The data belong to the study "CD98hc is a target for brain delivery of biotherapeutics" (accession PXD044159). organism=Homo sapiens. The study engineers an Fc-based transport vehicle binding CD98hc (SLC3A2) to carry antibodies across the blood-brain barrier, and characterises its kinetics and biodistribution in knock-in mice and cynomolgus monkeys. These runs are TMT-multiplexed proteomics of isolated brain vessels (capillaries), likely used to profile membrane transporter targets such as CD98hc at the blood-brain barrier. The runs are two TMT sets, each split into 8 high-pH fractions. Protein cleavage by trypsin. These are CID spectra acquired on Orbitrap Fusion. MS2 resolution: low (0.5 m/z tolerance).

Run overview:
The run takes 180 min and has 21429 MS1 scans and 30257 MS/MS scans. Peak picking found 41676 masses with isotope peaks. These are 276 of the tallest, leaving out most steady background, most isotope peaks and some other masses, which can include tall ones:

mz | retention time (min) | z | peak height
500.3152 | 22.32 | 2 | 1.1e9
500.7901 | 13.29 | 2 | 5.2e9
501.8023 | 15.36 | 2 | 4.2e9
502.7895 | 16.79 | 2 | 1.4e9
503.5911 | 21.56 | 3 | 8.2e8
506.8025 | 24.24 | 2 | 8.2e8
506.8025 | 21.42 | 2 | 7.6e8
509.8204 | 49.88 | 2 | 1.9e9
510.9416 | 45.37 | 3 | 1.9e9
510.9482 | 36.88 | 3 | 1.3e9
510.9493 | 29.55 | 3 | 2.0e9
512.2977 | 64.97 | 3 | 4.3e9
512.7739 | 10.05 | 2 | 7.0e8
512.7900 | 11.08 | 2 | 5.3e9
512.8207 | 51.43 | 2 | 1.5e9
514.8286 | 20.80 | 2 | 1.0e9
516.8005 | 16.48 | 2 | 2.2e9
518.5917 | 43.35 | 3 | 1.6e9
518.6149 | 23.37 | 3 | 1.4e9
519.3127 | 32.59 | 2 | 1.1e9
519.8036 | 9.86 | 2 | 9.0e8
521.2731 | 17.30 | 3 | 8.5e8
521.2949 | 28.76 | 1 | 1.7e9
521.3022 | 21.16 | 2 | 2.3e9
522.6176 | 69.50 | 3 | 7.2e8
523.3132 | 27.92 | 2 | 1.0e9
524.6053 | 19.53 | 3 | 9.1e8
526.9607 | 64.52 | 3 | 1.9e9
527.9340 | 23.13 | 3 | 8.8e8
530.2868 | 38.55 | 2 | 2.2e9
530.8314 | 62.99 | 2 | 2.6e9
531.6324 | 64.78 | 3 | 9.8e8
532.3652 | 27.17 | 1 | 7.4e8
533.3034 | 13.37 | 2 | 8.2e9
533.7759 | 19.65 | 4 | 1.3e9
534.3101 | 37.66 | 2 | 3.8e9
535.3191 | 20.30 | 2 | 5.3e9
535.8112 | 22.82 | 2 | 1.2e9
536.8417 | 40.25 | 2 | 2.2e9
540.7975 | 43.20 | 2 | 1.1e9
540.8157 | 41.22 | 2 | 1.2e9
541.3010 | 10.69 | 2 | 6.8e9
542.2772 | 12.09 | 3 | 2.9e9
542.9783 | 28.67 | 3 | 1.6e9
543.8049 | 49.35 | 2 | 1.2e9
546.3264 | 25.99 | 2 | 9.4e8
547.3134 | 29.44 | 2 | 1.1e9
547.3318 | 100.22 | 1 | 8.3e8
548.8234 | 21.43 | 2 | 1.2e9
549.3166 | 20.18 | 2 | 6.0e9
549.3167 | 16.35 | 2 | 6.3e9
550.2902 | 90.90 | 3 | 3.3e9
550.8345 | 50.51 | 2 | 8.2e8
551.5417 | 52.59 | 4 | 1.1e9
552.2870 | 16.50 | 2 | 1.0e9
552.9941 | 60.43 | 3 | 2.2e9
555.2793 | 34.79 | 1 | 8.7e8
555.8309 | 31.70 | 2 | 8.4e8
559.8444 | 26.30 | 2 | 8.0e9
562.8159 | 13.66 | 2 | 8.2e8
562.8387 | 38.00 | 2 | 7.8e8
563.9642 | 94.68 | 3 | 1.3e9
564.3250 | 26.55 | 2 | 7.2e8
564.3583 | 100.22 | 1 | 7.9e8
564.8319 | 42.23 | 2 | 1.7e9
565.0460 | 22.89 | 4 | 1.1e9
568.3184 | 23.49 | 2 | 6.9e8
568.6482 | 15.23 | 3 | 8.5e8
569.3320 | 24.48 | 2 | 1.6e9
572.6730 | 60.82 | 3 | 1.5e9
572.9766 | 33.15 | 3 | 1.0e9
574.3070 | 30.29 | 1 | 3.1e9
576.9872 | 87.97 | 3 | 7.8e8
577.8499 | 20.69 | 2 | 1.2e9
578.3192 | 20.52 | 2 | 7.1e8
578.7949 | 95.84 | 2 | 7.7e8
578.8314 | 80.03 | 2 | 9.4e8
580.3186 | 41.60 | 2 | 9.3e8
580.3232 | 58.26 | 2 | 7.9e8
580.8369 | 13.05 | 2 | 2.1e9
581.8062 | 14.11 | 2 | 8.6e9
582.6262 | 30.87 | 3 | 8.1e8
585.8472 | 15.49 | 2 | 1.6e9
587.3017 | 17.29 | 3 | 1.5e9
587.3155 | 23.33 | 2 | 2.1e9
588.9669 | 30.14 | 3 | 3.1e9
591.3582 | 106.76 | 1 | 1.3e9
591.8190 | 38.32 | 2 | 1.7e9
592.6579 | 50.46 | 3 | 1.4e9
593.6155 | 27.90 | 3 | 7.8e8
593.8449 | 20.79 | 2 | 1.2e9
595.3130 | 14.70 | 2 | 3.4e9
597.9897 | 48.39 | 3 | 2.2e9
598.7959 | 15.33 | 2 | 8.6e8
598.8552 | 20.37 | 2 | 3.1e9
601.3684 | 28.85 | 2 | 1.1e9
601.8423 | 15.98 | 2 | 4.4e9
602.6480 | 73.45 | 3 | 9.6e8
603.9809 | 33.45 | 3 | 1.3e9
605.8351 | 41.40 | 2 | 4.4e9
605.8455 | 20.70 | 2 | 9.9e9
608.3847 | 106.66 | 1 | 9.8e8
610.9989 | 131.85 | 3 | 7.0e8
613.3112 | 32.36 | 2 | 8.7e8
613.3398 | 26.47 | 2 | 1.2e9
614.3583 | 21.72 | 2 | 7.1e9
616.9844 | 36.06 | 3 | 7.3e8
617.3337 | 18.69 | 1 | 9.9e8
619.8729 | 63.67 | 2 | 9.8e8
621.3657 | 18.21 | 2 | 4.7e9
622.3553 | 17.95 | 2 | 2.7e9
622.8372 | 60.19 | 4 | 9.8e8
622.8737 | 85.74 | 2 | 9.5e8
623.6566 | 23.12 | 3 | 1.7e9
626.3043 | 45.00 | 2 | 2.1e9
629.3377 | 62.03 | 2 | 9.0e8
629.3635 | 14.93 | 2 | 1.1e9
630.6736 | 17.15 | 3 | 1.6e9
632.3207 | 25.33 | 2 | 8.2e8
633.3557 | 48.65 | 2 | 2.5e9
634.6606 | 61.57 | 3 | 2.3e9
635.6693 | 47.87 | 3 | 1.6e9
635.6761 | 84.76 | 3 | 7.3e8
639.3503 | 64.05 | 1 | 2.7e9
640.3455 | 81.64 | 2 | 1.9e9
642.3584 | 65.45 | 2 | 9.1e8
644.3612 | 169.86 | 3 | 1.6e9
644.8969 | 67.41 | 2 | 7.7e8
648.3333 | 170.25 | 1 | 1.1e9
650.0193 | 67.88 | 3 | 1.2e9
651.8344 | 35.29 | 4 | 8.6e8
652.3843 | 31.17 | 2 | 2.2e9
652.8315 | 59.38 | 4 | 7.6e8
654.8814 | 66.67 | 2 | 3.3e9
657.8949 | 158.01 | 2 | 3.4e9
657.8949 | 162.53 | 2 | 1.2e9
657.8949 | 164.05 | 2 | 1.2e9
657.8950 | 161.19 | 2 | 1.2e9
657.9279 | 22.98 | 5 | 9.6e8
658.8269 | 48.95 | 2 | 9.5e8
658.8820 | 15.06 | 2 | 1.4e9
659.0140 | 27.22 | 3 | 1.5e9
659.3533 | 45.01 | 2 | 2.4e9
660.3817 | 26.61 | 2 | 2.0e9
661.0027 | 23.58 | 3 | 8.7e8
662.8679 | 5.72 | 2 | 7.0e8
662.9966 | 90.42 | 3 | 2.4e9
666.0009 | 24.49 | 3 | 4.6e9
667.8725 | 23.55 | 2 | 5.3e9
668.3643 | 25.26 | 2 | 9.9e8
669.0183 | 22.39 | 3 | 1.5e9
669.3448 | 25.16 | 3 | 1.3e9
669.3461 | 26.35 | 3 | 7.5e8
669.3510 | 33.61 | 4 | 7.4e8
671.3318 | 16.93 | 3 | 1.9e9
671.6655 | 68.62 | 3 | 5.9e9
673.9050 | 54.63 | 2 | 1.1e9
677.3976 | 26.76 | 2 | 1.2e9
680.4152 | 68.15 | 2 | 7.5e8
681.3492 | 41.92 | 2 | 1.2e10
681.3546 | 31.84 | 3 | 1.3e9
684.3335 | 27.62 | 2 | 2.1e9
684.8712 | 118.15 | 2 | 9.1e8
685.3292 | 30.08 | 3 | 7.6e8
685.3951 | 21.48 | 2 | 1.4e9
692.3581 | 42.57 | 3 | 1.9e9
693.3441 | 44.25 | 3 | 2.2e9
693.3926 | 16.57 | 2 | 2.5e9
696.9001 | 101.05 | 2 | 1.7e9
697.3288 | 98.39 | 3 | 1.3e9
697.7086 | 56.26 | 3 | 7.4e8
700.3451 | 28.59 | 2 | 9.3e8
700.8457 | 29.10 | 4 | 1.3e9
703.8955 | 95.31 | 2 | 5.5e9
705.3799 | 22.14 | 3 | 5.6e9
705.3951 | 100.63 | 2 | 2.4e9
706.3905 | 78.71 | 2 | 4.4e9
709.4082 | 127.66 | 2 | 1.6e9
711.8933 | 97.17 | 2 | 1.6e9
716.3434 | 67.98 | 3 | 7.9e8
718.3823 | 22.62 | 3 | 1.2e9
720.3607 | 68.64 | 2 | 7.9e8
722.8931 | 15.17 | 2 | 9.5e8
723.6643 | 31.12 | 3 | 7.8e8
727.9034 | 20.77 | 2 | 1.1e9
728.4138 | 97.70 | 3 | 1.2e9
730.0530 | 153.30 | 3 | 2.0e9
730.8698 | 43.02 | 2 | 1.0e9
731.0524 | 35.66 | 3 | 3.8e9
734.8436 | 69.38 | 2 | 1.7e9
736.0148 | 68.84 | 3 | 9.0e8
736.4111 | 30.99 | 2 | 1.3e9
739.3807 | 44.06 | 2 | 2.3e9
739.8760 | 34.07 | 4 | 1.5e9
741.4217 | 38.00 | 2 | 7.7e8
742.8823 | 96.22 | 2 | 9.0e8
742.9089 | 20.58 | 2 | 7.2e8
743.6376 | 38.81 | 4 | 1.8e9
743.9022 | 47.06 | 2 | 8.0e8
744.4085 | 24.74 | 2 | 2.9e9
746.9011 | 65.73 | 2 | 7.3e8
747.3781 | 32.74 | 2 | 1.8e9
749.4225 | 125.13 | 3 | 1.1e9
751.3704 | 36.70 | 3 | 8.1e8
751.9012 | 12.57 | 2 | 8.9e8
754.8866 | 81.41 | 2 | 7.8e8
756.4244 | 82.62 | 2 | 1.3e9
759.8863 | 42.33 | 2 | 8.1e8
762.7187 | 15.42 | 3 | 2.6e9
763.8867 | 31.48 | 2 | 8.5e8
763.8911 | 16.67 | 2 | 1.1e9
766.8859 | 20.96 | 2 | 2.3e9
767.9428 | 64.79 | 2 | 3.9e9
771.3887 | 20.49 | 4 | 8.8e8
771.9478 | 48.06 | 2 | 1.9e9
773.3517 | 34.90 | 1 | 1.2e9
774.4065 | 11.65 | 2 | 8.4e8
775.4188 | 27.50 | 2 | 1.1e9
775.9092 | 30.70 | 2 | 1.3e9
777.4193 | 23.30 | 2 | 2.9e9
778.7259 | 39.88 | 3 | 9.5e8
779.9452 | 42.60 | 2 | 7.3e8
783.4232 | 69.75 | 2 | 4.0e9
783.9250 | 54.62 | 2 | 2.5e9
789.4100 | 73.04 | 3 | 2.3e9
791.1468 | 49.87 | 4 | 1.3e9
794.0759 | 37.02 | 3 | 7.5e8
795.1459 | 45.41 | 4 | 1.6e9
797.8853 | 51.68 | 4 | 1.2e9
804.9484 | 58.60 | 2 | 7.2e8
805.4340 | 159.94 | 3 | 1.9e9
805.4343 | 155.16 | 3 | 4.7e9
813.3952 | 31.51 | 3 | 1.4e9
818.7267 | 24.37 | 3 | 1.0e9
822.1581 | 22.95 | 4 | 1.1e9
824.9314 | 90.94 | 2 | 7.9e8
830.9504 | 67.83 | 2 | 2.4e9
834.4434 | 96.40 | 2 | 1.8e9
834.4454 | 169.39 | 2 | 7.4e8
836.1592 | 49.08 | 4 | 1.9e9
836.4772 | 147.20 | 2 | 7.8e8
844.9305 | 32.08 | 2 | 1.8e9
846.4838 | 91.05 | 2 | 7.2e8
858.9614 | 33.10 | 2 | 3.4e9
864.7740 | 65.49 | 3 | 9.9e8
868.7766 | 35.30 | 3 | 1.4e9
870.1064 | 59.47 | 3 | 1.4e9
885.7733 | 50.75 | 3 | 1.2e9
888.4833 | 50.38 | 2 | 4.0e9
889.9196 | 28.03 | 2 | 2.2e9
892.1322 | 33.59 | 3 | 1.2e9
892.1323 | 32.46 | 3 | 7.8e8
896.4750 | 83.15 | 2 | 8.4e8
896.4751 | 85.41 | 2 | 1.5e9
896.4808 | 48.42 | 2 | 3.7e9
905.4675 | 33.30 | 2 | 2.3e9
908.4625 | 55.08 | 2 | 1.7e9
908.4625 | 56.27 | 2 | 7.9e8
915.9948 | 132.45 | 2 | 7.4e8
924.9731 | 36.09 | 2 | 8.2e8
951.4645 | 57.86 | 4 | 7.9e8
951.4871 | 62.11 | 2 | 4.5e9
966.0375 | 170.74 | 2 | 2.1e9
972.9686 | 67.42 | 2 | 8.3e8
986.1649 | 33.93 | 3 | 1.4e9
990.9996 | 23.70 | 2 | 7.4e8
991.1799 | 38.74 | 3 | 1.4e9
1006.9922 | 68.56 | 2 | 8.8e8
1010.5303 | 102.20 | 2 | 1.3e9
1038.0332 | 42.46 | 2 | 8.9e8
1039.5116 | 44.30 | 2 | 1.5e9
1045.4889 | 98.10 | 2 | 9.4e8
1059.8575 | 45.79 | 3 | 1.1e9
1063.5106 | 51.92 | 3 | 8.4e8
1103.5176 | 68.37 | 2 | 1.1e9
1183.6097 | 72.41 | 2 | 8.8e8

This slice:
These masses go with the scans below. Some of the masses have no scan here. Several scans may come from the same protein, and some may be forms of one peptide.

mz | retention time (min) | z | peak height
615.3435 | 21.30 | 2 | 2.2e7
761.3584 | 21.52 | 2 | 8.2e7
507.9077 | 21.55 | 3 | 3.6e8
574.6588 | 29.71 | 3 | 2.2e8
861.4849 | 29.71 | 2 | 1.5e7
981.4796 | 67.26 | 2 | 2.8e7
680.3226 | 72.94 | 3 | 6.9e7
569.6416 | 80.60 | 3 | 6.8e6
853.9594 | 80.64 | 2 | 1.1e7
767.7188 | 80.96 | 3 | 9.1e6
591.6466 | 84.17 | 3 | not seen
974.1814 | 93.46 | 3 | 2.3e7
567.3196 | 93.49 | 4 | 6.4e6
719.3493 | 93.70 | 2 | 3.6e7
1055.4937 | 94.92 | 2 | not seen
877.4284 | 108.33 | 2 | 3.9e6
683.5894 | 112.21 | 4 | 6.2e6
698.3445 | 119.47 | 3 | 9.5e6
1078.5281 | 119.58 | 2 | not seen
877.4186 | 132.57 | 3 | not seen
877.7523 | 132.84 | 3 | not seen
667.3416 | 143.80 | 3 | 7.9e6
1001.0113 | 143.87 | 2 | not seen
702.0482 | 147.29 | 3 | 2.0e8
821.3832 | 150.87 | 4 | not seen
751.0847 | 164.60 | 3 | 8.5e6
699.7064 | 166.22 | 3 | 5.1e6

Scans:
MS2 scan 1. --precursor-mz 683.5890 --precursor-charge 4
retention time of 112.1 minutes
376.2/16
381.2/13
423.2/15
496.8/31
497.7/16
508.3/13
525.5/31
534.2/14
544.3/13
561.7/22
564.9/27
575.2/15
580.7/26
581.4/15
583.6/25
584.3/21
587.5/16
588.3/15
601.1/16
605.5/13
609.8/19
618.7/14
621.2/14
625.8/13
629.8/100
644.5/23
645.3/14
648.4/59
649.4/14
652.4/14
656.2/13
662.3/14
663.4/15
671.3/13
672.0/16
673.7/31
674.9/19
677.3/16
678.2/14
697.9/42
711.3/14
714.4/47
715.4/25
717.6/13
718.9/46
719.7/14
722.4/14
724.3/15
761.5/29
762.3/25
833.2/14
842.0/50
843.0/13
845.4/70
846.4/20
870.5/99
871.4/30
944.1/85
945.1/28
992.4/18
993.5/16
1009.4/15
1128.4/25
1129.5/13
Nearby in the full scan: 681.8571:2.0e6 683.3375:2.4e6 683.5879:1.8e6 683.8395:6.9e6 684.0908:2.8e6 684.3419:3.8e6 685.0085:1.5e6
Shortlist:
#1 (tmt)-ELELMFGC(cam)QVEGDAAETPPRPR [99%]
Peaks accounted for:
  508.3 y(4)-NH3 or y(14)(3+)
  525.5 y(4)
  629.8 y(17)(3+)
  648.4 y(12)(2+)
  673.7 y(18)(3+)
  697.9 y(13)(2+)
  714.4 b(4)
  715.4 b(4) iso1
  842.0 y(15)(2+)
  845.4 b(5)
  846.4 b(5) iso1
  870.5 y(16)(2+)
  944.1 y(17)(2+)
  992.4 b(6)
  1009.4 y(18)(2+)

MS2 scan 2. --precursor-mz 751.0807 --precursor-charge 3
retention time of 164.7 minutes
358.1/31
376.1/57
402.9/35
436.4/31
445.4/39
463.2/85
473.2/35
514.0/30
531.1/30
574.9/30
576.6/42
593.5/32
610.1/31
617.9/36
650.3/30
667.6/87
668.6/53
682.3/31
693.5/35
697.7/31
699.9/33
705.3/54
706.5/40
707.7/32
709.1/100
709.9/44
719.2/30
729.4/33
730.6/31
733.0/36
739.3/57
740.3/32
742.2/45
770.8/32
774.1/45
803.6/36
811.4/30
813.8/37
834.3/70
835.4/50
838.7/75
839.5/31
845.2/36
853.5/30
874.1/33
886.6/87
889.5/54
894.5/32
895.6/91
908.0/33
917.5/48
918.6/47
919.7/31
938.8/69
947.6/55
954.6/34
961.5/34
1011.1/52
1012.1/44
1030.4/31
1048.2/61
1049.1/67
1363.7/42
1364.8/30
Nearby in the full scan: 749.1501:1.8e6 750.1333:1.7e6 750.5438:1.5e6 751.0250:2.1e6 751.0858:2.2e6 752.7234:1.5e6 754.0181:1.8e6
Shortlist:
#1 (tmt)-Q(deam)AFEELRDDLVELSK(tmt) [80%]
#2 other [20%]
Peaks accounted for:
  358.1 y(1)-H2O
  376.1 y(1)
  463.2 y(2)
  610.1 b(8)(2+)
  667.6 b(9)(2+)
  705.3 y(4)
  709.1 y(10)(2+)
  917.5 y(6)

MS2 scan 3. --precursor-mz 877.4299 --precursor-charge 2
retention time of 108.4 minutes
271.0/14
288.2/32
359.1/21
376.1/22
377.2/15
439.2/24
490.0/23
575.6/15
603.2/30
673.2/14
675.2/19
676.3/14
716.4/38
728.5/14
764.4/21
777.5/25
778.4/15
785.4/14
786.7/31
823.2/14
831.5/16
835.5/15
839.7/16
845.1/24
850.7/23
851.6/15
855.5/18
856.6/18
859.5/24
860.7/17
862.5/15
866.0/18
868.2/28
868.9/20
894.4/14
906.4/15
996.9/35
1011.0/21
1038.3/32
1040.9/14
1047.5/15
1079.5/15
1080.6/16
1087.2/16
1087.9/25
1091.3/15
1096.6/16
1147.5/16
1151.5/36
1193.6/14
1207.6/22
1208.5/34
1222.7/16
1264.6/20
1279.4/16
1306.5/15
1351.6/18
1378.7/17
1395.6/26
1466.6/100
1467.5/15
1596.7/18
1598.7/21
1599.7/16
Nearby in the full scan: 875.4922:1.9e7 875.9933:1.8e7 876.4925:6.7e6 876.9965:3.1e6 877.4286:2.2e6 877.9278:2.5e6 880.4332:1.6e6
Shortlist:
#1 (tmt)-EMLIC(cam)TNMEDLR [99%]
Peaks accounted for:
  288.2 y(2)
  359.1 b(1)
  490.0 b(2)
  603.2 b(3)
  716.4 b(4)
  777.5 y(6)
  778.4 y(6) iso1
  1038.3 y(8)
  1091.3 b(7)
  1151.5 y(9)
  1222.7 b(8)
  1264.6 y(10)
  1351.6 b(9)
  1395.6 y(11)
  1466.6 b(10)
  1467.5 b(10) iso1

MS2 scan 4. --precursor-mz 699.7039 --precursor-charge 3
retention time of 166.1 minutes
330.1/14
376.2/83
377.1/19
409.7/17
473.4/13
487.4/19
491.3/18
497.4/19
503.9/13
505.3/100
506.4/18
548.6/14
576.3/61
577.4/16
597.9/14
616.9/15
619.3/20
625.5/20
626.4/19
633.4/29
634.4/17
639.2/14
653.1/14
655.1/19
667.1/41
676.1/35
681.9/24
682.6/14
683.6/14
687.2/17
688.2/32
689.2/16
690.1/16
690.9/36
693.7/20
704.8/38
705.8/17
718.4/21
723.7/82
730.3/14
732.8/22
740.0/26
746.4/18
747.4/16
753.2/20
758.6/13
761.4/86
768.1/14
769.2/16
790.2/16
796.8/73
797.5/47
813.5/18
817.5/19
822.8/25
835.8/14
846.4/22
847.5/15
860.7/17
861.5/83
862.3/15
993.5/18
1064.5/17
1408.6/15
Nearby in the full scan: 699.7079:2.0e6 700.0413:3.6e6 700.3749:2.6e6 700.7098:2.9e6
Shortlist:
#1 ITGEAFVQFASQELAEK(tmt) [99%]
Peaks accounted for:
  376.2 y(1)
  377.1 y(1) iso1
  409.7 y(5)(2+)
  497.4 b(9)(2+)
  505.3 y(2)
  506.4 y(2) iso1
  576.3 y(3)
  577.4 y(3) iso1
  619.3 b(6)
  693.7 prec-H2O(3+)
  704.8 b(13)(2+)
  718.4 b(7)
  740.0 y(11)(2+)
  761.4 b(14)(2+)
  796.8 b(15)(2+)
  813.5 y(12)(2+)
  846.4 b(8)
  861.5 b(16)(2+)
  993.5 b(9)
  1064.5 b(10)
  1408.6 b(13)

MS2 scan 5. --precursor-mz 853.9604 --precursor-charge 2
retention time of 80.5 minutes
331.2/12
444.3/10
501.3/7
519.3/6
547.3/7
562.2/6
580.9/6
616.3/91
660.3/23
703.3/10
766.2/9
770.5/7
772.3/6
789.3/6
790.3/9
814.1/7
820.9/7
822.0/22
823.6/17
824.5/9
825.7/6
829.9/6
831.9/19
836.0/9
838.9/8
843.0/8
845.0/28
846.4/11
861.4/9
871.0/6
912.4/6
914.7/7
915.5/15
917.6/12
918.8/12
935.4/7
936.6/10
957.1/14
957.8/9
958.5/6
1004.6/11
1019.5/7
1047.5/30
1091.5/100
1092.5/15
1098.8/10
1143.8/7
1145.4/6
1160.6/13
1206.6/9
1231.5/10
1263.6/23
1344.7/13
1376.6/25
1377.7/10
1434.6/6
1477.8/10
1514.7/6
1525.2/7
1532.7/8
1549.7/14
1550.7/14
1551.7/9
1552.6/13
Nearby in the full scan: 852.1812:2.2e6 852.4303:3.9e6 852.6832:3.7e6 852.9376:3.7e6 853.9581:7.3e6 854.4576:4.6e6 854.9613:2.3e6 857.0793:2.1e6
Shortlist:
#1 (tmt)-TLGDSSAGEIALSTR [99%]
Peaks accounted for:
  331.2 b(1)
  444.3 b(2)
  501.3 b(3)
  547.3 y(5)
  616.3 b(4)
  660.3 y(6)
  703.3 b(5)
  789.3 y(7)
  790.3 b(6)
  845.0 prec-H2O(2+)
  846.4 y(8)
  861.4 b(7)
  917.6 y(9)
  1004.6 y(10)
  1019.5 a(9)
  1047.5 b(9)
  1091.5 y(11)
  1092.5 y(11) iso1
  1160.6 b(10)
  1206.6 y(12)
  1231.5 b(11)
  1263.6 y(13)
  1344.7 b(12)
  1376.6 y(14)
  1377.7 y(14) iso1
  1514.7 b(14)-H2O
  1532.7 b(14)

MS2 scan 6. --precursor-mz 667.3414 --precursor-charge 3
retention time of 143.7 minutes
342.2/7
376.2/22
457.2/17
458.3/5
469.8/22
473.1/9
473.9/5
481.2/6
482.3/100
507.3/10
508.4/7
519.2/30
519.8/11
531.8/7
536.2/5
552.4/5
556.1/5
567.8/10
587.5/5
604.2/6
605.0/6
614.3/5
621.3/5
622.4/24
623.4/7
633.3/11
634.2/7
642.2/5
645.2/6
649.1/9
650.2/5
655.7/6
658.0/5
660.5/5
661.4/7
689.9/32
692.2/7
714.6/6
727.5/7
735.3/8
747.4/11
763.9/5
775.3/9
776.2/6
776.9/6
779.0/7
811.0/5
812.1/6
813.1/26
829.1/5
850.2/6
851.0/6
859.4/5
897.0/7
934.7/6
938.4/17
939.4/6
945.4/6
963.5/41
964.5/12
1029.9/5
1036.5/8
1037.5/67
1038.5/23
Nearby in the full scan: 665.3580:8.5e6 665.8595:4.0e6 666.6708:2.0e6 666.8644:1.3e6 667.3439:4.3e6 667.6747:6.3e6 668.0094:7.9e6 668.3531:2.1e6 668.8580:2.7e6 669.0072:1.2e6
Shortlist:
#1 (tmt)-DESVDYVPMLDMK(tmt) [99%]
Peaks accounted for:
  376.2 y(1)
  457.2 b(2)-NH3
  458.3 b(2)-NH3 iso1
  469.8 b(6)(2+)
  482.3 y(6)(2+)
  507.3 y(2)
  519.2 b(7)(2+)
  531.8 y(7)(2+)
  567.8 b(8)(2+)
  622.4 y(3)
  623.4 y(3) iso1
  633.3 b(9)(2+)
  660.5 b(4)
  689.9 b(10)(2+)
  735.3 y(4)
  747.4 b(11)(2+) or a(5)
  763.9 y(11)(2+)
  775.3 b(5)
  776.2 b(5) iso1
  813.1 b(12)(2+)
  938.4 b(6)
  939.4 b(6) iso1
  963.5 y(6)
  964.5 y(6) iso1
  1037.5 b(7)
  1038.5 b(7) iso1

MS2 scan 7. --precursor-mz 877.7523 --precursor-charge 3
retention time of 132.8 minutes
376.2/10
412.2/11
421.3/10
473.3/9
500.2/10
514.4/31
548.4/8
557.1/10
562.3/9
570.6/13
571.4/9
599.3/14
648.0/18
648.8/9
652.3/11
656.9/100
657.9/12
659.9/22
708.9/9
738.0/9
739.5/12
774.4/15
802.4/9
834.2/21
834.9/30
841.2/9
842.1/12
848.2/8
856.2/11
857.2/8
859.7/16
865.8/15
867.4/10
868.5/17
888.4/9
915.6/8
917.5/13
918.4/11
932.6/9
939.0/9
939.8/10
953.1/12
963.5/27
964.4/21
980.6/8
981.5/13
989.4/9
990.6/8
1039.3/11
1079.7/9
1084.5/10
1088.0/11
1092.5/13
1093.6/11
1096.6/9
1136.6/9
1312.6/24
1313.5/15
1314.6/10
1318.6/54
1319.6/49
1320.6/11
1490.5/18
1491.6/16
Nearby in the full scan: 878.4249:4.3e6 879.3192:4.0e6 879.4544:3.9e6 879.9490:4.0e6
Shortlist:
#1 (tmt)-ESGHSNWLGDPEEPLTGFSWR with an M+1 precursor [85%]
#2 other [15%]
Peaks accounted for:
  421.3 b(6)(2+)
  514.4 b(7)(2+)
  599.3 b(9)(2+)
  652.3 y(5)
  656.9 b(10)(2+)
  659.9 y(11)(2+)
  802.4 y(14)(2+)
  834.2 b(13)(2+)
  963.5 y(8)
  964.4 y(8) iso1
  1092.5 y(9)
  1093.6 y(9) iso1
  1136.6 y(20)(2+)
  1312.6 b(10)
  1313.5 b(10) iso1
  1318.6 y(11)
  1319.6 y(11) iso1
  1490.5 y(13)
  1491.6 y(13) iso1

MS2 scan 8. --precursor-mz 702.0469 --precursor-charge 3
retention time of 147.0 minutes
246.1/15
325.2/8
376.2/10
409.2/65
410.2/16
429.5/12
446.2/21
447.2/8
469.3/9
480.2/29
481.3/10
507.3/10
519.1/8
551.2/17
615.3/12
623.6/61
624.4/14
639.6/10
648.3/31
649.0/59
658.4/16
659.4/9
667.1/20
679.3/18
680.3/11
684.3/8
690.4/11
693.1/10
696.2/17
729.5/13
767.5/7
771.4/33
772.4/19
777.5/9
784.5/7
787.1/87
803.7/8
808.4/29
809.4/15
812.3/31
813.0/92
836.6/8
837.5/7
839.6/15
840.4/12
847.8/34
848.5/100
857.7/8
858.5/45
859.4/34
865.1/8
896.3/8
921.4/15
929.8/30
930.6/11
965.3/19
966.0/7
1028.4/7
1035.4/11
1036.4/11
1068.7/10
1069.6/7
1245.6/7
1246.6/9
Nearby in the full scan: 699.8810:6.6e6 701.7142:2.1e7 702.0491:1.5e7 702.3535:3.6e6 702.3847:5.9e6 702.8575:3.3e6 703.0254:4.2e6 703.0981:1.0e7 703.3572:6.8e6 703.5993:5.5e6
Shortlist:
#1 (tmt)-GEELLSPLNLEQAAYAR with an M+1 precursor [75%]
#2 (tmt)-GEELLSPLN(deam)LEQAAYAR [15%]
Peaks accounted for (top candidate):
  246.1 y(2)
  409.2 y(3)
  410.2 y(3) iso1
  480.2 y(4)
  481.3 y(4) iso1
  551.2 y(5)
  623.6 y(11)(2+)
  648.3 b(10)(2+)
  658.4 b(4)
  659.4 b(4) iso1
  667.1 y(12)(2+)
  679.3 y(6)
  771.4 b(5)
  772.4 b(5) iso1
  803.7 b(13)-H2O(2+)
  808.4 y(7)
  809.4 y(7) iso1
  812.3 b(13)(2+)
  847.8 b(14)(2+)
  858.5 b(6)
  921.4 y(8)
  929.8 b(15)(2+)
  965.3 b(16)(2+)
  1035.4 y(9)
  1068.7 b(8)
  1069.6 b(8) iso1
  1245.6 y(11)

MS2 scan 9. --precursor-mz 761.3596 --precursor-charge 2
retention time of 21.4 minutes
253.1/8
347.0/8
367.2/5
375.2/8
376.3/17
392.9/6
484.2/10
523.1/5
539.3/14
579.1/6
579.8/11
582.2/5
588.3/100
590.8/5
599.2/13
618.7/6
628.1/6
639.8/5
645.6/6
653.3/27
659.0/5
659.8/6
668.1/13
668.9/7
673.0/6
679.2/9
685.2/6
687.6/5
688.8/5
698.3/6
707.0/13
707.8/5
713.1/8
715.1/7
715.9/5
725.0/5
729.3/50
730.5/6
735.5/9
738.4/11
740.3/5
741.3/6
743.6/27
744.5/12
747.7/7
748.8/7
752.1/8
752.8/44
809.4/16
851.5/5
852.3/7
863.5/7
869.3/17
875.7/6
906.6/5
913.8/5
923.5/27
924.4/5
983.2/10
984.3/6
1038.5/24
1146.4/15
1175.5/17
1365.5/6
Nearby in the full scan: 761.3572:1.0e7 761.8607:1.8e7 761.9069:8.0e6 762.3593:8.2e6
Shortlist:
#1 WC(cam)HDNGVNYK(tmt) [99%]
Peaks accounted for:
  347.0 b(2)
  376.3 y(1)
  484.2 b(3)
  539.3 y(2)
  582.2 b(4)-NH3
  588.3 y(8)(2+)
  599.2 b(4)
  653.3 y(3)
  685.2 a(5)
  713.1 b(5)
  735.5 y(4)-NH3
  752.8 prec-H2O(2+)
  809.4 y(5)
  852.3 b(7)-NH3
  869.3 b(7)
  923.5 y(6)
  924.4 y(6) iso1
  1038.5 y(7)
  1146.4 b(9)
  1175.5 y(8)

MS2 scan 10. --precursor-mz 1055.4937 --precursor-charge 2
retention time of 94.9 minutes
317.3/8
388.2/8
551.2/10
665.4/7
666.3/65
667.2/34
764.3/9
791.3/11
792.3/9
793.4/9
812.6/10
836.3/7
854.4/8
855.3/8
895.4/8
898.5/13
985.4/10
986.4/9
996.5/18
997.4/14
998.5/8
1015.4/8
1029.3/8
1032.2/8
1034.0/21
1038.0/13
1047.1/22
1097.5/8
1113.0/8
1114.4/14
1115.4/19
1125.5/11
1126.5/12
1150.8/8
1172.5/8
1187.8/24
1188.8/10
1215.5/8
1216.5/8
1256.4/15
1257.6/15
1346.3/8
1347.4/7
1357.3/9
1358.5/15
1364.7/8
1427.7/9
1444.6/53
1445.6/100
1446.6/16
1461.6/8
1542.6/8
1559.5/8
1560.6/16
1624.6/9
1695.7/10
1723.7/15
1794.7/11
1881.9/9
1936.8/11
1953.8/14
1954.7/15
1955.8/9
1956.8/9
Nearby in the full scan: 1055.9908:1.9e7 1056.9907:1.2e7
Shortlist:
#1 (tmt)-SAYDSTMETMNYAQIR [99%]
Peaks accounted for:
  317.3 b(1)
  388.2 b(2)
  551.2 b(3)
  666.3 b(4)
  667.2 b(4) iso1
  764.3 y(6)
  836.3 b(6)-H2O
  854.4 b(6)
  895.4 y(7)
  985.4 b(7)
  996.5 y(8)
  997.4 y(8) iso1
  1114.4 b(8)
  1125.5 y(9)
  1215.5 b(9)
  1256.4 y(10)
  1257.6 y(10) iso1
  1444.6 y(12)
  1542.6 y(13)-NH3
  1559.5 y(13)
  1794.7 a(14)

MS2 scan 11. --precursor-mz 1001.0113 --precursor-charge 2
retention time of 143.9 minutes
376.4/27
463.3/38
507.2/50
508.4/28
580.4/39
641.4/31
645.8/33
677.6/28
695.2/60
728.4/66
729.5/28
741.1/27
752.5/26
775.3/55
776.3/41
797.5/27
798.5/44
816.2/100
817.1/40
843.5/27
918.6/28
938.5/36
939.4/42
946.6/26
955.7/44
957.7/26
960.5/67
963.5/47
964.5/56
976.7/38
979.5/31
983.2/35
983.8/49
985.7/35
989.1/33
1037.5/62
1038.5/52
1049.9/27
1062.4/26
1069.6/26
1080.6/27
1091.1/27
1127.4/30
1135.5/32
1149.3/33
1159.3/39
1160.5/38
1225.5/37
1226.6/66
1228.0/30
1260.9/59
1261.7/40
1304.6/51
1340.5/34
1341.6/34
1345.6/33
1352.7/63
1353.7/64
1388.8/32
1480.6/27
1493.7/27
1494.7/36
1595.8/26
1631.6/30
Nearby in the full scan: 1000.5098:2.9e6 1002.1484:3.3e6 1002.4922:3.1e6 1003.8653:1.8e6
Shortlist:
#1 (tmt)-DESVDYVPMLDMK(tmt) with an M+1 precursor [90%]
Peaks accounted for:
  376.4 y(1)
  507.2 y(2)
  775.3 b(5)
  938.5 b(6)
  963.5 y(6)
  1037.5 b(7)
  1038.5 b(7) iso1
  1062.4 y(7)
  1225.5 y(8)
  1340.5 y(9)
  1341.6 y(9) iso1
  1493.7 b(11)

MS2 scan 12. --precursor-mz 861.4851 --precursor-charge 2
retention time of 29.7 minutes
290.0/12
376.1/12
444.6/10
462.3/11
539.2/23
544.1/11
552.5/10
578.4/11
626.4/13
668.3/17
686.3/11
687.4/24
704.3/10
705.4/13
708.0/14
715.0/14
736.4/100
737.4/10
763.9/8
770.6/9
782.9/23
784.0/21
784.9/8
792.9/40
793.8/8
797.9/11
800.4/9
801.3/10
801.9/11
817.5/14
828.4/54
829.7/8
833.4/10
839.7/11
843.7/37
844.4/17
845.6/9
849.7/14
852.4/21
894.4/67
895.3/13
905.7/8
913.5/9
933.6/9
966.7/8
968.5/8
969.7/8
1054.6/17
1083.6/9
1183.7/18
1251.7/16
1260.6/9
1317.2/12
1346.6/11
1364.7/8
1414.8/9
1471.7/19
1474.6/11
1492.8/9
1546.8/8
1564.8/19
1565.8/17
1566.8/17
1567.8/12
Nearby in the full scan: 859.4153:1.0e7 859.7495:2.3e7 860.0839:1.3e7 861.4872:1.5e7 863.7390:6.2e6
Shortlist:
#1 HLGYK(tmt)PEEYK(tmt) [99%]
Peaks accounted for:
  290.0 b(3)-H2O
  376.1 y(1)
  539.2 y(2)
  626.4 y(6)(2+)
  668.3 y(3)
  708.0 y(7)(2+)
  736.4 y(8)(2+)
  792.9 y(9)(2+)
  828.4 b(5)
  852.4 prec-H2O(2+)
  894.4 y(5)
  895.3 y(5) iso1
  1054.6 b(7)
  1183.7 b(8)
  1251.7 y(6)
  1346.6 b(9)
  1414.8 y(7)
  1471.7 y(8)

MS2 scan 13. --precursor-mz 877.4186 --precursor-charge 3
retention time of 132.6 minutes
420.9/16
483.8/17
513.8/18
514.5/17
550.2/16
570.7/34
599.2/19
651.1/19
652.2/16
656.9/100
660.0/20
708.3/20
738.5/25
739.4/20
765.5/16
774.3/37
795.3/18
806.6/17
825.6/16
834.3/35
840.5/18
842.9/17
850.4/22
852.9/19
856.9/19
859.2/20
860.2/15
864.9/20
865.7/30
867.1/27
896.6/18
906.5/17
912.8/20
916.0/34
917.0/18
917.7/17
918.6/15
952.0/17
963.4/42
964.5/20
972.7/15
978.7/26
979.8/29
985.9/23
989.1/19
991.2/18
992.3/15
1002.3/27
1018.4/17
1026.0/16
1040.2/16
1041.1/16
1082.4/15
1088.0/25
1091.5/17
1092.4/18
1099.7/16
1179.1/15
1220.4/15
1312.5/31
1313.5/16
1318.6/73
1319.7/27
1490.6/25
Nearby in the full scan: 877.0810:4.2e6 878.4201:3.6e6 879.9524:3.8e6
Shortlist:
#1 (tmt)-ESGHSNWLGDPEEPLTGFSWR [99%]
Peaks accounted for:
  570.7 b(8)(2+)
  599.2 b(9)(2+)
  656.9 b(10)(2+)
  660.0 y(11)(2+)
  834.3 b(13)(2+)
  963.4 y(8)
  964.5 y(8) iso1
  1018.4 b(17)(2+)
  1092.4 y(9)
  1312.5 b(10)
  1313.5 b(10) iso1
  1318.6 y(11)
  1319.7 y(11) iso1
  1490.6 y(13)

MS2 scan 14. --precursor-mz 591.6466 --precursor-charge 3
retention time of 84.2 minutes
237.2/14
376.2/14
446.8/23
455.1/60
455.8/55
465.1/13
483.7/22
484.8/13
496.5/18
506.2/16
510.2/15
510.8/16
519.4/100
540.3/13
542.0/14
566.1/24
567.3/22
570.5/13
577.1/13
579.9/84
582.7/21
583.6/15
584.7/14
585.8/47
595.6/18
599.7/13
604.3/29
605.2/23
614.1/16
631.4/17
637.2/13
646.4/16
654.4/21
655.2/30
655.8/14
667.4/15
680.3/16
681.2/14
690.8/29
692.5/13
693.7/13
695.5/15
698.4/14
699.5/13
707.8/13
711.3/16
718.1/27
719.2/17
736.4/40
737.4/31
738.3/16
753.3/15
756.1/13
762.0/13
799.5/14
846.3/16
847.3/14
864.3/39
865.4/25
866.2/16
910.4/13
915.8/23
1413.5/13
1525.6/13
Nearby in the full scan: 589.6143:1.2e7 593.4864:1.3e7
Shortlist:
#1 SYTITGLQPGTDYK(tmt) [99%]
Peaks accounted for:
  376.2 y(1)
  455.1 y(6)(2+)
  465.1 b(4)
  510.2 b(10)(2+) or y(7)-H2O(2+)
  519.4 y(7)(2+)
  566.1 b(5)
  585.8 prec-H2O(3+)
  604.3 y(9)(2+)
  654.4 y(3)
  655.2 y(10)(2+)
  711.3 y(11)(2+)
  736.4 b(7)
  762.0 y(12)(2+)
  864.3 b(8)
  865.4 b(8) iso1

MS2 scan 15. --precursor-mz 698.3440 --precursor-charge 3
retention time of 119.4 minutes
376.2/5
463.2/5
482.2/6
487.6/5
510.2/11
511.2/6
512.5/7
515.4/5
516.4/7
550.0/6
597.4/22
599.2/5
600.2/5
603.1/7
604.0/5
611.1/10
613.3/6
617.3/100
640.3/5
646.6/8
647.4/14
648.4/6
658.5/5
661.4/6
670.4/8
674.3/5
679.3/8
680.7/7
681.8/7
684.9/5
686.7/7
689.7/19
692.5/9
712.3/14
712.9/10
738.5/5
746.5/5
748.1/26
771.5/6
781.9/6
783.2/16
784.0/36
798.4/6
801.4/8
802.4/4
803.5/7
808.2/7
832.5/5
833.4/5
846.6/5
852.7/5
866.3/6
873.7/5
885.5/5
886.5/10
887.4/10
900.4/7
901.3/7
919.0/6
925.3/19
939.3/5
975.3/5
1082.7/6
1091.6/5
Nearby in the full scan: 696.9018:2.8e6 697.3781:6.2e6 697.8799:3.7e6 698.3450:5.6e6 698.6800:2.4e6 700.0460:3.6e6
Shortlist:
#1 DEPSVAAMVYPFTGDHK(tmt) [99%]
Peaks accounted for:
  376.2 y(1)
  510.2 b(5)-H2O
  597.4 y(8)(2+)
  599.2 b(6)
  617.3 y(15)(3+)
  646.6 y(9)(2+)
  670.4 b(7)
  692.5 prec-H2O(3+)
  712.3 y(10)(2+)
  748.1 y(11)(2+)
  783.2 y(12)(2+) or b(8)-H2O
  801.4 b(8)
  802.4 b(8) iso1
  900.4 b(9)
  925.3 y(15)(2+)

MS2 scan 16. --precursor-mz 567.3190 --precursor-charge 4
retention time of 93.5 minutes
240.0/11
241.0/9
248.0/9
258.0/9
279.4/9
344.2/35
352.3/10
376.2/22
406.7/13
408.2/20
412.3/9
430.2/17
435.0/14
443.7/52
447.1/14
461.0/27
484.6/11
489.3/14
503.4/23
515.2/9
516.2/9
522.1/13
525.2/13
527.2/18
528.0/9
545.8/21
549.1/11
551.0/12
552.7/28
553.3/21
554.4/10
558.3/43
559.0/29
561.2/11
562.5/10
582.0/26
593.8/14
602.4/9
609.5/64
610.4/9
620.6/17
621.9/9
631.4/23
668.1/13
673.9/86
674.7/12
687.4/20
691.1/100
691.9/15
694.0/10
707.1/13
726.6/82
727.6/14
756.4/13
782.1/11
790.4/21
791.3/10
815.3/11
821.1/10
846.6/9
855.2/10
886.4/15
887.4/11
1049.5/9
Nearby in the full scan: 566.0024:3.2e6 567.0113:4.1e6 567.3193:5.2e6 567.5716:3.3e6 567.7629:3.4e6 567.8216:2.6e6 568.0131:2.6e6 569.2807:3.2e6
Shortlist:
#1 (tmt)-EAQEQAYLVHIEHLK(tmt) [99%]
Peaks accounted for:
  344.2 b(4)(2+)
  376.2 y(1)
  430.2 b(2)
  443.7 b(6)(2+)
  489.3 y(2)
  525.2 b(7)(2+)
  552.7 y(7)(2+)
  558.3 b(3)
  582.0 b(8)(2+)
  609.5 y(8)(2+)
  631.4 b(9)(2+)
  687.4 b(4)
  691.1 y(9)(2+)
  726.6 y(10)(2+)
  756.4 b(11)(2+)
  790.4 y(11)(2+)
  815.3 b(5)
  821.1 b(12)(2+)
  855.2 y(12)(2+)
  886.4 b(6)
  1049.5 b(7)

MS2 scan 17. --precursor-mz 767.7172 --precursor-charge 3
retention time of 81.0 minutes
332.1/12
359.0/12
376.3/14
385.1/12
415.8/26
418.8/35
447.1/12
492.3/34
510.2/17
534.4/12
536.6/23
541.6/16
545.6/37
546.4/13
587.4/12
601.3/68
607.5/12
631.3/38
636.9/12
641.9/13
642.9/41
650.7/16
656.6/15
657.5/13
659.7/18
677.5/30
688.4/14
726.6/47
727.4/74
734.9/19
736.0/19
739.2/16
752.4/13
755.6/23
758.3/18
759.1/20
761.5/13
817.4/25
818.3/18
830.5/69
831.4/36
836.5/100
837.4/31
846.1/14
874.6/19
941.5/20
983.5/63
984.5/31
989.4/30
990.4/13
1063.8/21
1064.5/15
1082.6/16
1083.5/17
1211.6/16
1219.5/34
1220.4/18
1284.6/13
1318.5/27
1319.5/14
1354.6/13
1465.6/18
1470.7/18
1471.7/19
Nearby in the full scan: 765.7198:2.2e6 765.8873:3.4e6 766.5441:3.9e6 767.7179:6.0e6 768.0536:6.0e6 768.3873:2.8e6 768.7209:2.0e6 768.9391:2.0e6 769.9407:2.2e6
Shortlist:
#1 (tmt)-AC(cam)GLGEGDTEVFPTQHVVR [99%]
Peaks accounted for:
  418.8 y(7)(2+)
  492.3 y(8)(2+) or y(4)-H2O
  510.2 y(4)
  545.6 b(9)(2+)
  601.3 b(10)-H2O(2+)
  631.3 b(4)
  659.7 b(11)(2+)
  688.4 b(5)
  817.4 b(6)
  836.5 y(7)
  837.4 y(7) iso1
  983.5 y(8)
  984.5 y(8) iso1
  989.4 b(8)
  990.4 b(8) iso1
  1082.6 y(9)
  1211.6 y(10)
  1219.5 b(10)
  1220.4 b(10) iso1
  1318.5 b(11)
  1319.5 b(11) iso1
  1465.6 b(12)

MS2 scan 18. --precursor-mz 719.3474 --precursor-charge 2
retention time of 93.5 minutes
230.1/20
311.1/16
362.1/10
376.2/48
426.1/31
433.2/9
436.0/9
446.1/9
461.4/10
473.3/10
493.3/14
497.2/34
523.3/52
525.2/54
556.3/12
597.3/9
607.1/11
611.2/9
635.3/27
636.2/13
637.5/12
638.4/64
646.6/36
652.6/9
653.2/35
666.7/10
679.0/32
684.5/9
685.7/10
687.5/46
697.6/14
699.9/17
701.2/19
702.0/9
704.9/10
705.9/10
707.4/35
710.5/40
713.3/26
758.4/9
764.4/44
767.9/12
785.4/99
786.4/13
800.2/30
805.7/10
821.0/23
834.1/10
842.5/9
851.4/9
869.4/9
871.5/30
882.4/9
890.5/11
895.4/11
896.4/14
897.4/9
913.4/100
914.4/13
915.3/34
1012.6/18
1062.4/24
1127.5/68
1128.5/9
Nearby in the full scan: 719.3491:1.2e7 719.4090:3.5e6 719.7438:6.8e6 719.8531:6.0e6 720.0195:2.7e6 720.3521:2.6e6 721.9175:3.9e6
Shortlist:
#1 YM(ox)DVQFDFK(tmt) [99%]
Peaks accounted for:
  311.1 b(2)
  376.2 y(1)
  426.1 b(3)
  523.3 y(2)
  525.2 b(4)
  635.3 b(5)-H2O
  638.4 y(3)
  653.2 b(5)
  710.5 prec-H2O(2+)
  785.4 y(4)
  786.4 y(4) iso1
  800.2 b(6)
  896.4 y(5)-NH3
  897.4 y(5)-NH3 iso1
  913.4 y(5)
  914.4 y(5) iso1
  915.3 b(7)
  1012.6 y(6)
  1062.4 b(8)
  1127.5 y(7)
  1128.5 y(7) iso1

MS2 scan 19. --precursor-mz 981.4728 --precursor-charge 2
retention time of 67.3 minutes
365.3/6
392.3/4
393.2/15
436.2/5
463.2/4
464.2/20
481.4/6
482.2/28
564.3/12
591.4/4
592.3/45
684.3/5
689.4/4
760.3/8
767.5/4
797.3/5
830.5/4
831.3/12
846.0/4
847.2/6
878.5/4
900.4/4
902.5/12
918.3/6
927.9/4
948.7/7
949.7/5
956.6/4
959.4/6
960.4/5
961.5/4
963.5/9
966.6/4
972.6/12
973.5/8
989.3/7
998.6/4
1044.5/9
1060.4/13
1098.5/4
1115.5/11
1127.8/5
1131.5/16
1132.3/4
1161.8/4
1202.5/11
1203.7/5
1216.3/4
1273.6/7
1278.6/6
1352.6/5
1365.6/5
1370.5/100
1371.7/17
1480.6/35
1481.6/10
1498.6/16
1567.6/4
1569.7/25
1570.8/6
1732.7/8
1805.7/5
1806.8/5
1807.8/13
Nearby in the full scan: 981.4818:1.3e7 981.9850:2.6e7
Shortlist:
#1 (tmt)-YAQPAAAAAAYSDSYGR [90%]
Peaks accounted for:
  365.3 a(1)
  393.2 b(1)
  436.2 a(2)
  464.2 b(2)
  482.2 y(4)
  564.3 a(3)
  592.3 b(3)
  684.3 y(6)
  689.4 b(4)
  760.3 b(5)
  831.3 b(6)
  847.2 y(7)
  900.4 y(8)-H2O
  902.5 b(7)
  918.3 y(8)
  956.6 b(8)-NH3
  972.6 prec-H2O(2+)
  973.5 b(8)
  989.3 y(9)
  1044.5 b(9)
  1060.4 y(10)
  1098.5 b(10)-NH3
  1115.5 b(10)
  1131.5 y(11)
  1132.3 y(11) iso1
  1202.5 y(12)
  1273.6 y(13)
  1278.6 b(11)
  1352.6 y(14)-H2O
  1365.6 b(12)
  1370.5 y(14)
  1371.7 y(14) iso1
  1480.6 b(13)
  1498.6 y(15)
  1567.6 b(14)
  1569.7 y(16)
  1570.8 y(16) iso1

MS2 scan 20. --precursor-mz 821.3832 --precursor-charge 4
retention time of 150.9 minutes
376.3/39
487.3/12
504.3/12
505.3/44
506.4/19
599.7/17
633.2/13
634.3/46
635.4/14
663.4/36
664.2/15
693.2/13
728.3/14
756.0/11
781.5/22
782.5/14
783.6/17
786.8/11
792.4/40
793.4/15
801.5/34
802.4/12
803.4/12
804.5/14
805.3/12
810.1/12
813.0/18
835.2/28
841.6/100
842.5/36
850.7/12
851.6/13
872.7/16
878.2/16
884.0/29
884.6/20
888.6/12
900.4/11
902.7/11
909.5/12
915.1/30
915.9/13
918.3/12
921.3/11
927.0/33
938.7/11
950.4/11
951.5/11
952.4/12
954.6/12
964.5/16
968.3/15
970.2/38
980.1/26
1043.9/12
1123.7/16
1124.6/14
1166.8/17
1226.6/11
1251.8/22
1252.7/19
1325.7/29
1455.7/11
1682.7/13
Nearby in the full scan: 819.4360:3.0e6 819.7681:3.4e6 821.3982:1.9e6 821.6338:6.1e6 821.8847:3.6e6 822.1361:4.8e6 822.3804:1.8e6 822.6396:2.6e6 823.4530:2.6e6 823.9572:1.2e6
Shortlist:
#1 (tmt)-TTPQYMENMEQVFEQC(cam)QQFEEK(tmt) [99%]
Peaks accounted for:
  376.3 y(1)
  505.3 y(2)
  506.4 y(2) iso1
  634.3 y(3)
  635.4 y(3) iso1
  663.4 y(8)(2+) or b(9)(2+)
  781.5 y(4)
  782.5 y(4) iso1
  801.5 y(10)(2+)
  841.6 b(12)(2+)
  909.5 y(5)
  915.1 y(12)(2+) or b(13)(2+)
  1123.7 b(16)(2+)
  1166.8 y(16)(2+)
  1251.8 b(18)(2+)
  1325.7 y(8) or b(9)

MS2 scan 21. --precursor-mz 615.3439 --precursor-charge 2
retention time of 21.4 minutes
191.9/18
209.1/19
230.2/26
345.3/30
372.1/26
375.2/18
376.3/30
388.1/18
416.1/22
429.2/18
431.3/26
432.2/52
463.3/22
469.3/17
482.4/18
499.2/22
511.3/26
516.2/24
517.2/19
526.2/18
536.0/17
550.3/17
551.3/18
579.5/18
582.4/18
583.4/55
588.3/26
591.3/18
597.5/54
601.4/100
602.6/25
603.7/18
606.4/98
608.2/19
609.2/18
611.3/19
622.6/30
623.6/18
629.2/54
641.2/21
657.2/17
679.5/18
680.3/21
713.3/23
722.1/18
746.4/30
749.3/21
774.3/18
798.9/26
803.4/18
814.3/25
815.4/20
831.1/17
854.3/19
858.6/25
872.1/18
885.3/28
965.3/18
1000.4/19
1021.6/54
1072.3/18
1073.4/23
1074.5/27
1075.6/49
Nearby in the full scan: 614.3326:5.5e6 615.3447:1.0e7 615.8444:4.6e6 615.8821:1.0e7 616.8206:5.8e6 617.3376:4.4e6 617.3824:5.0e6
Shortlist:
#1 (tmt)-DATYSSK(tmt) [99%]
Peaks accounted for:
  345.3 b(1)
  376.3 y(1)
  388.1 a(2)
  416.1 b(2)
  463.3 y(2)
  499.2 b(3)-H2O
  550.3 y(3)
  606.4 prec-H2O(2+)
  680.3 b(4)
  713.3 y(4)
  749.3 b(5)-H2O
  814.3 y(5)
  854.3 b(6)
  885.3 y(6)

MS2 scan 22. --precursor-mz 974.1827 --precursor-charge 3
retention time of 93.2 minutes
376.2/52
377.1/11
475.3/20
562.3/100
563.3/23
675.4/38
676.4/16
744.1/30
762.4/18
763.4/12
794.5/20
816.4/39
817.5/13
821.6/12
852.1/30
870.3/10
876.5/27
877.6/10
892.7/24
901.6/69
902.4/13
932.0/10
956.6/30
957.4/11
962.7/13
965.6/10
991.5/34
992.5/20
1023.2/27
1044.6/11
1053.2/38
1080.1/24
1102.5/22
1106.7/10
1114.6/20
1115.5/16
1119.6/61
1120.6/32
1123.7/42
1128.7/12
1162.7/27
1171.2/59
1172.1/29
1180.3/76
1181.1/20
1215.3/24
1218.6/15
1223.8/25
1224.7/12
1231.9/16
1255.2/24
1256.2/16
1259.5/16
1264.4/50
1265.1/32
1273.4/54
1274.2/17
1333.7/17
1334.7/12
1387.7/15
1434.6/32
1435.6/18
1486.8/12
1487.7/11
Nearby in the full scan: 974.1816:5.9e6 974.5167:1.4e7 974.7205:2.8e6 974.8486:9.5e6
Shortlist:
#1 TEIDK(tmt)PSQMQVTDVQDNSISVK(tmt) [99%]
Peaks accounted for:
  376.2 y(1)
  377.1 y(1) iso1
  475.3 y(2)
  562.3 y(3)
  563.3 y(3) iso1
  675.4 y(4)
  676.4 y(4) iso1
  744.1 b(11)(2+)
  762.4 y(5)
  763.4 y(5) iso1
  794.5 b(12)(2+)
  816.4 b(5)
  817.5 b(5) iso1
  821.6 y(18)(3+)
  852.1 b(13)(2+)
  876.5 y(6)
  877.6 y(6) iso1
  901.6 b(14)(2+)
  956.6 b(15)-H2O(2+)
  965.6 b(15)(2+)
  991.5 y(7)
  992.5 y(7) iso1
  1023.2 b(16)(2+)
  1053.2 y(17)(2+)
  1080.1 b(17)(2+)
  1102.5 y(8)-NH3
  1114.6 b(18)-H2O(2+)
  1119.6 y(8)
  1120.6 y(8) iso1
  1123.7 b(18)(2+)
  1128.7 b(8)
  1171.2 b(19)-H2O(2+)
  1180.3 b(19)(2+)
  1218.6 y(9)
  1223.8 b(20)(2+)
  1231.9 y(18)(2+)
  1259.5 b(9)
  1273.4 b(21)(2+)
  1333.7 y(10)
  1334.7 y(10) iso1
  1387.7 b(10)
  1434.6 y(11)
  1435.6 y(11) iso1
  1486.8 b(11)
  1487.7 b(11) iso1

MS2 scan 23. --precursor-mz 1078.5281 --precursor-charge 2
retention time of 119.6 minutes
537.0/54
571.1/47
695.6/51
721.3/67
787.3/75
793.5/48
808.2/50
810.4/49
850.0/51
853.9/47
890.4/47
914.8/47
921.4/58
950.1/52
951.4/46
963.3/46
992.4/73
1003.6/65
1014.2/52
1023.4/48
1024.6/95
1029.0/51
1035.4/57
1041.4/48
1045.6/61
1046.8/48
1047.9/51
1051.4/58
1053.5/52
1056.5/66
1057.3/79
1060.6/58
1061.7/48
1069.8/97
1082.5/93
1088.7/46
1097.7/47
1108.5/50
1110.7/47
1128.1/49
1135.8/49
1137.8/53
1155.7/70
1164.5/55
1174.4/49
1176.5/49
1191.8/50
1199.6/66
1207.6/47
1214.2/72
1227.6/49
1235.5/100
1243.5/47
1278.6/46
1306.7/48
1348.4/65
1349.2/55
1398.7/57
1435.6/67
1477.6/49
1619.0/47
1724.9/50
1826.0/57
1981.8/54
Shortlist:
#1 (tmt)-TTC(cam)SENELAAEFTNAIR [99%]
Peaks accounted for:
  721.3 y(6)
  808.2 b(5)
  921.4 y(8)
  992.4 y(9)
  1051.4 b(7)
  1069.8 prec-H2O(2+)
  1164.5 b(8)
  1235.5 b(9)
  1435.6 b(11)
  1477.6 y(13)
  1724.9 y(15)
  1981.8 b(16)

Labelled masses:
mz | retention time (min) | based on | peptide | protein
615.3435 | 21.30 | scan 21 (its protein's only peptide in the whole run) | (tmt)-DATYSSK(tmt) | DKK2 (rests on one peptide)
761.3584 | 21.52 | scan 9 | WC(cam)HDNGVNYK(tmt) | FN1
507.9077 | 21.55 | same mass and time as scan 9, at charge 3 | WC(cam)HDNGVNYK(tmt) | FN1
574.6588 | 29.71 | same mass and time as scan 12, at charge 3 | HLGYK(tmt)PEEYK(tmt) | MYO1C
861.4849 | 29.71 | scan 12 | HLGYK(tmt)PEEYK(tmt) | MYO1C
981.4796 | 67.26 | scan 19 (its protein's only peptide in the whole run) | (tmt)-YAQPAAAAAAYSDSYGR | RBFOX3 (rests on one peptide)
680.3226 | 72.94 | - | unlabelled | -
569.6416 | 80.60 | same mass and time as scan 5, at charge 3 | (tmt)-TLGDSSAGEIALSTR | PDGFRB
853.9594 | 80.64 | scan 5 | (tmt)-TLGDSSAGEIALSTR | PDGFRB
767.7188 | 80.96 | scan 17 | (tmt)-AC(cam)GLGEGDTEVFPTQHVVR | GBA2
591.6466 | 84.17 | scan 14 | SYTITGLQPGTDYK(tmt) | FN1
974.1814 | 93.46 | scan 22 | TEIDK(tmt)PSQMQVTDVQDNSISVK(tmt) | FN1
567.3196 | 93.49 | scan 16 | (tmt)-EAQEQAYLVHIEHLK(tmt) | MCC
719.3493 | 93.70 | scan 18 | YM(ox)DVQFDFK(tmt) | MYO1C
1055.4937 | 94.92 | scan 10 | (tmt)-SAYDSTMETMNYAQIR | ACLY
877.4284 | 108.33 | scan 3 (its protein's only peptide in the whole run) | (tmt)-EMLIC(cam)TNMEDLR | SEPTIN10 (rests on one peptide)
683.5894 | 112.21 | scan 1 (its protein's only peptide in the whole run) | (tmt)-ELELMFGC(cam)QVEGDAAETPPRPR | MAP2K1 (rests on one peptide)
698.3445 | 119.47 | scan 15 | DEPSVAAMVYPFTGDHK(tmt) | ACLY
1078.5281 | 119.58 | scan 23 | (tmt)-TTC(cam)SENELAAEFTNAIR | MCC
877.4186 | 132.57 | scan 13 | (tmt)-ESGHSNWLGDPEEPLTGFSWR | ATL3
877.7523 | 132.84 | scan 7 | (tmt)-ESGHSNWLGDPEEPLTGFSWR with an M+1 precursor | ATL3
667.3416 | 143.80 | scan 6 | (tmt)-DESVDYVPMLDMK(tmt) | PDGFRB
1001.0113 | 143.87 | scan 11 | (tmt)-DESVDYVPMLDMK(tmt) with an M+1 precursor | PDGFRB
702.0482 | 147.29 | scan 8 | (tmt)-GEELLSPLNLEQAAYAR with an M+1 precursor (modification uncertain) | MYO1C
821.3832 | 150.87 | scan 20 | (tmt)-TTPQYMENMEQVFEQC(cam)QQFEEK(tmt) | PACSIN1
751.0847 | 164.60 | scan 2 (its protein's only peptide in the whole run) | (tmt)-Q(deam)AFEELRDDLVELSK(tmt) (uncertain) | PUM3, if the peptide is right (rests on one peptide)
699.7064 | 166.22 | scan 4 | ITGEAFVQFASQELAEK(tmt) | HNRNPF

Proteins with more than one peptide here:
- Scans 5, 6 and 11: 2 peptides of Platelet-derived growth factor receptor beta (PDGFRB, P09619). These scans cover residues 356-370 and 746-758 of its 1106 residues.
- Scans 8, 12 and 18: 3 peptides of Unconventional myosin-Ic (MYO1C, O00159). These scans cover residues 201-209, 362-378 and 700-709 of its 1063 residues.
- Scans 9, 14 and 22: 3 peptides of Fibronectin (FN1, P02751). These scans cover residues 1631-1652, 1958-1971 and 2341-2350 of its 2477 residues.
- Scans 10 and 15: 2 peptides of ATP-citrate synthase (ACLY, P53396). These scans cover residues 522-538 and 577-592 of its 1101 residues.
- Scans 16 and 23: 2 peptides of Colorectal mutant cancer protein (MCC, P23508). These scans cover residues 654-668 and 712-728 of its 829 residues.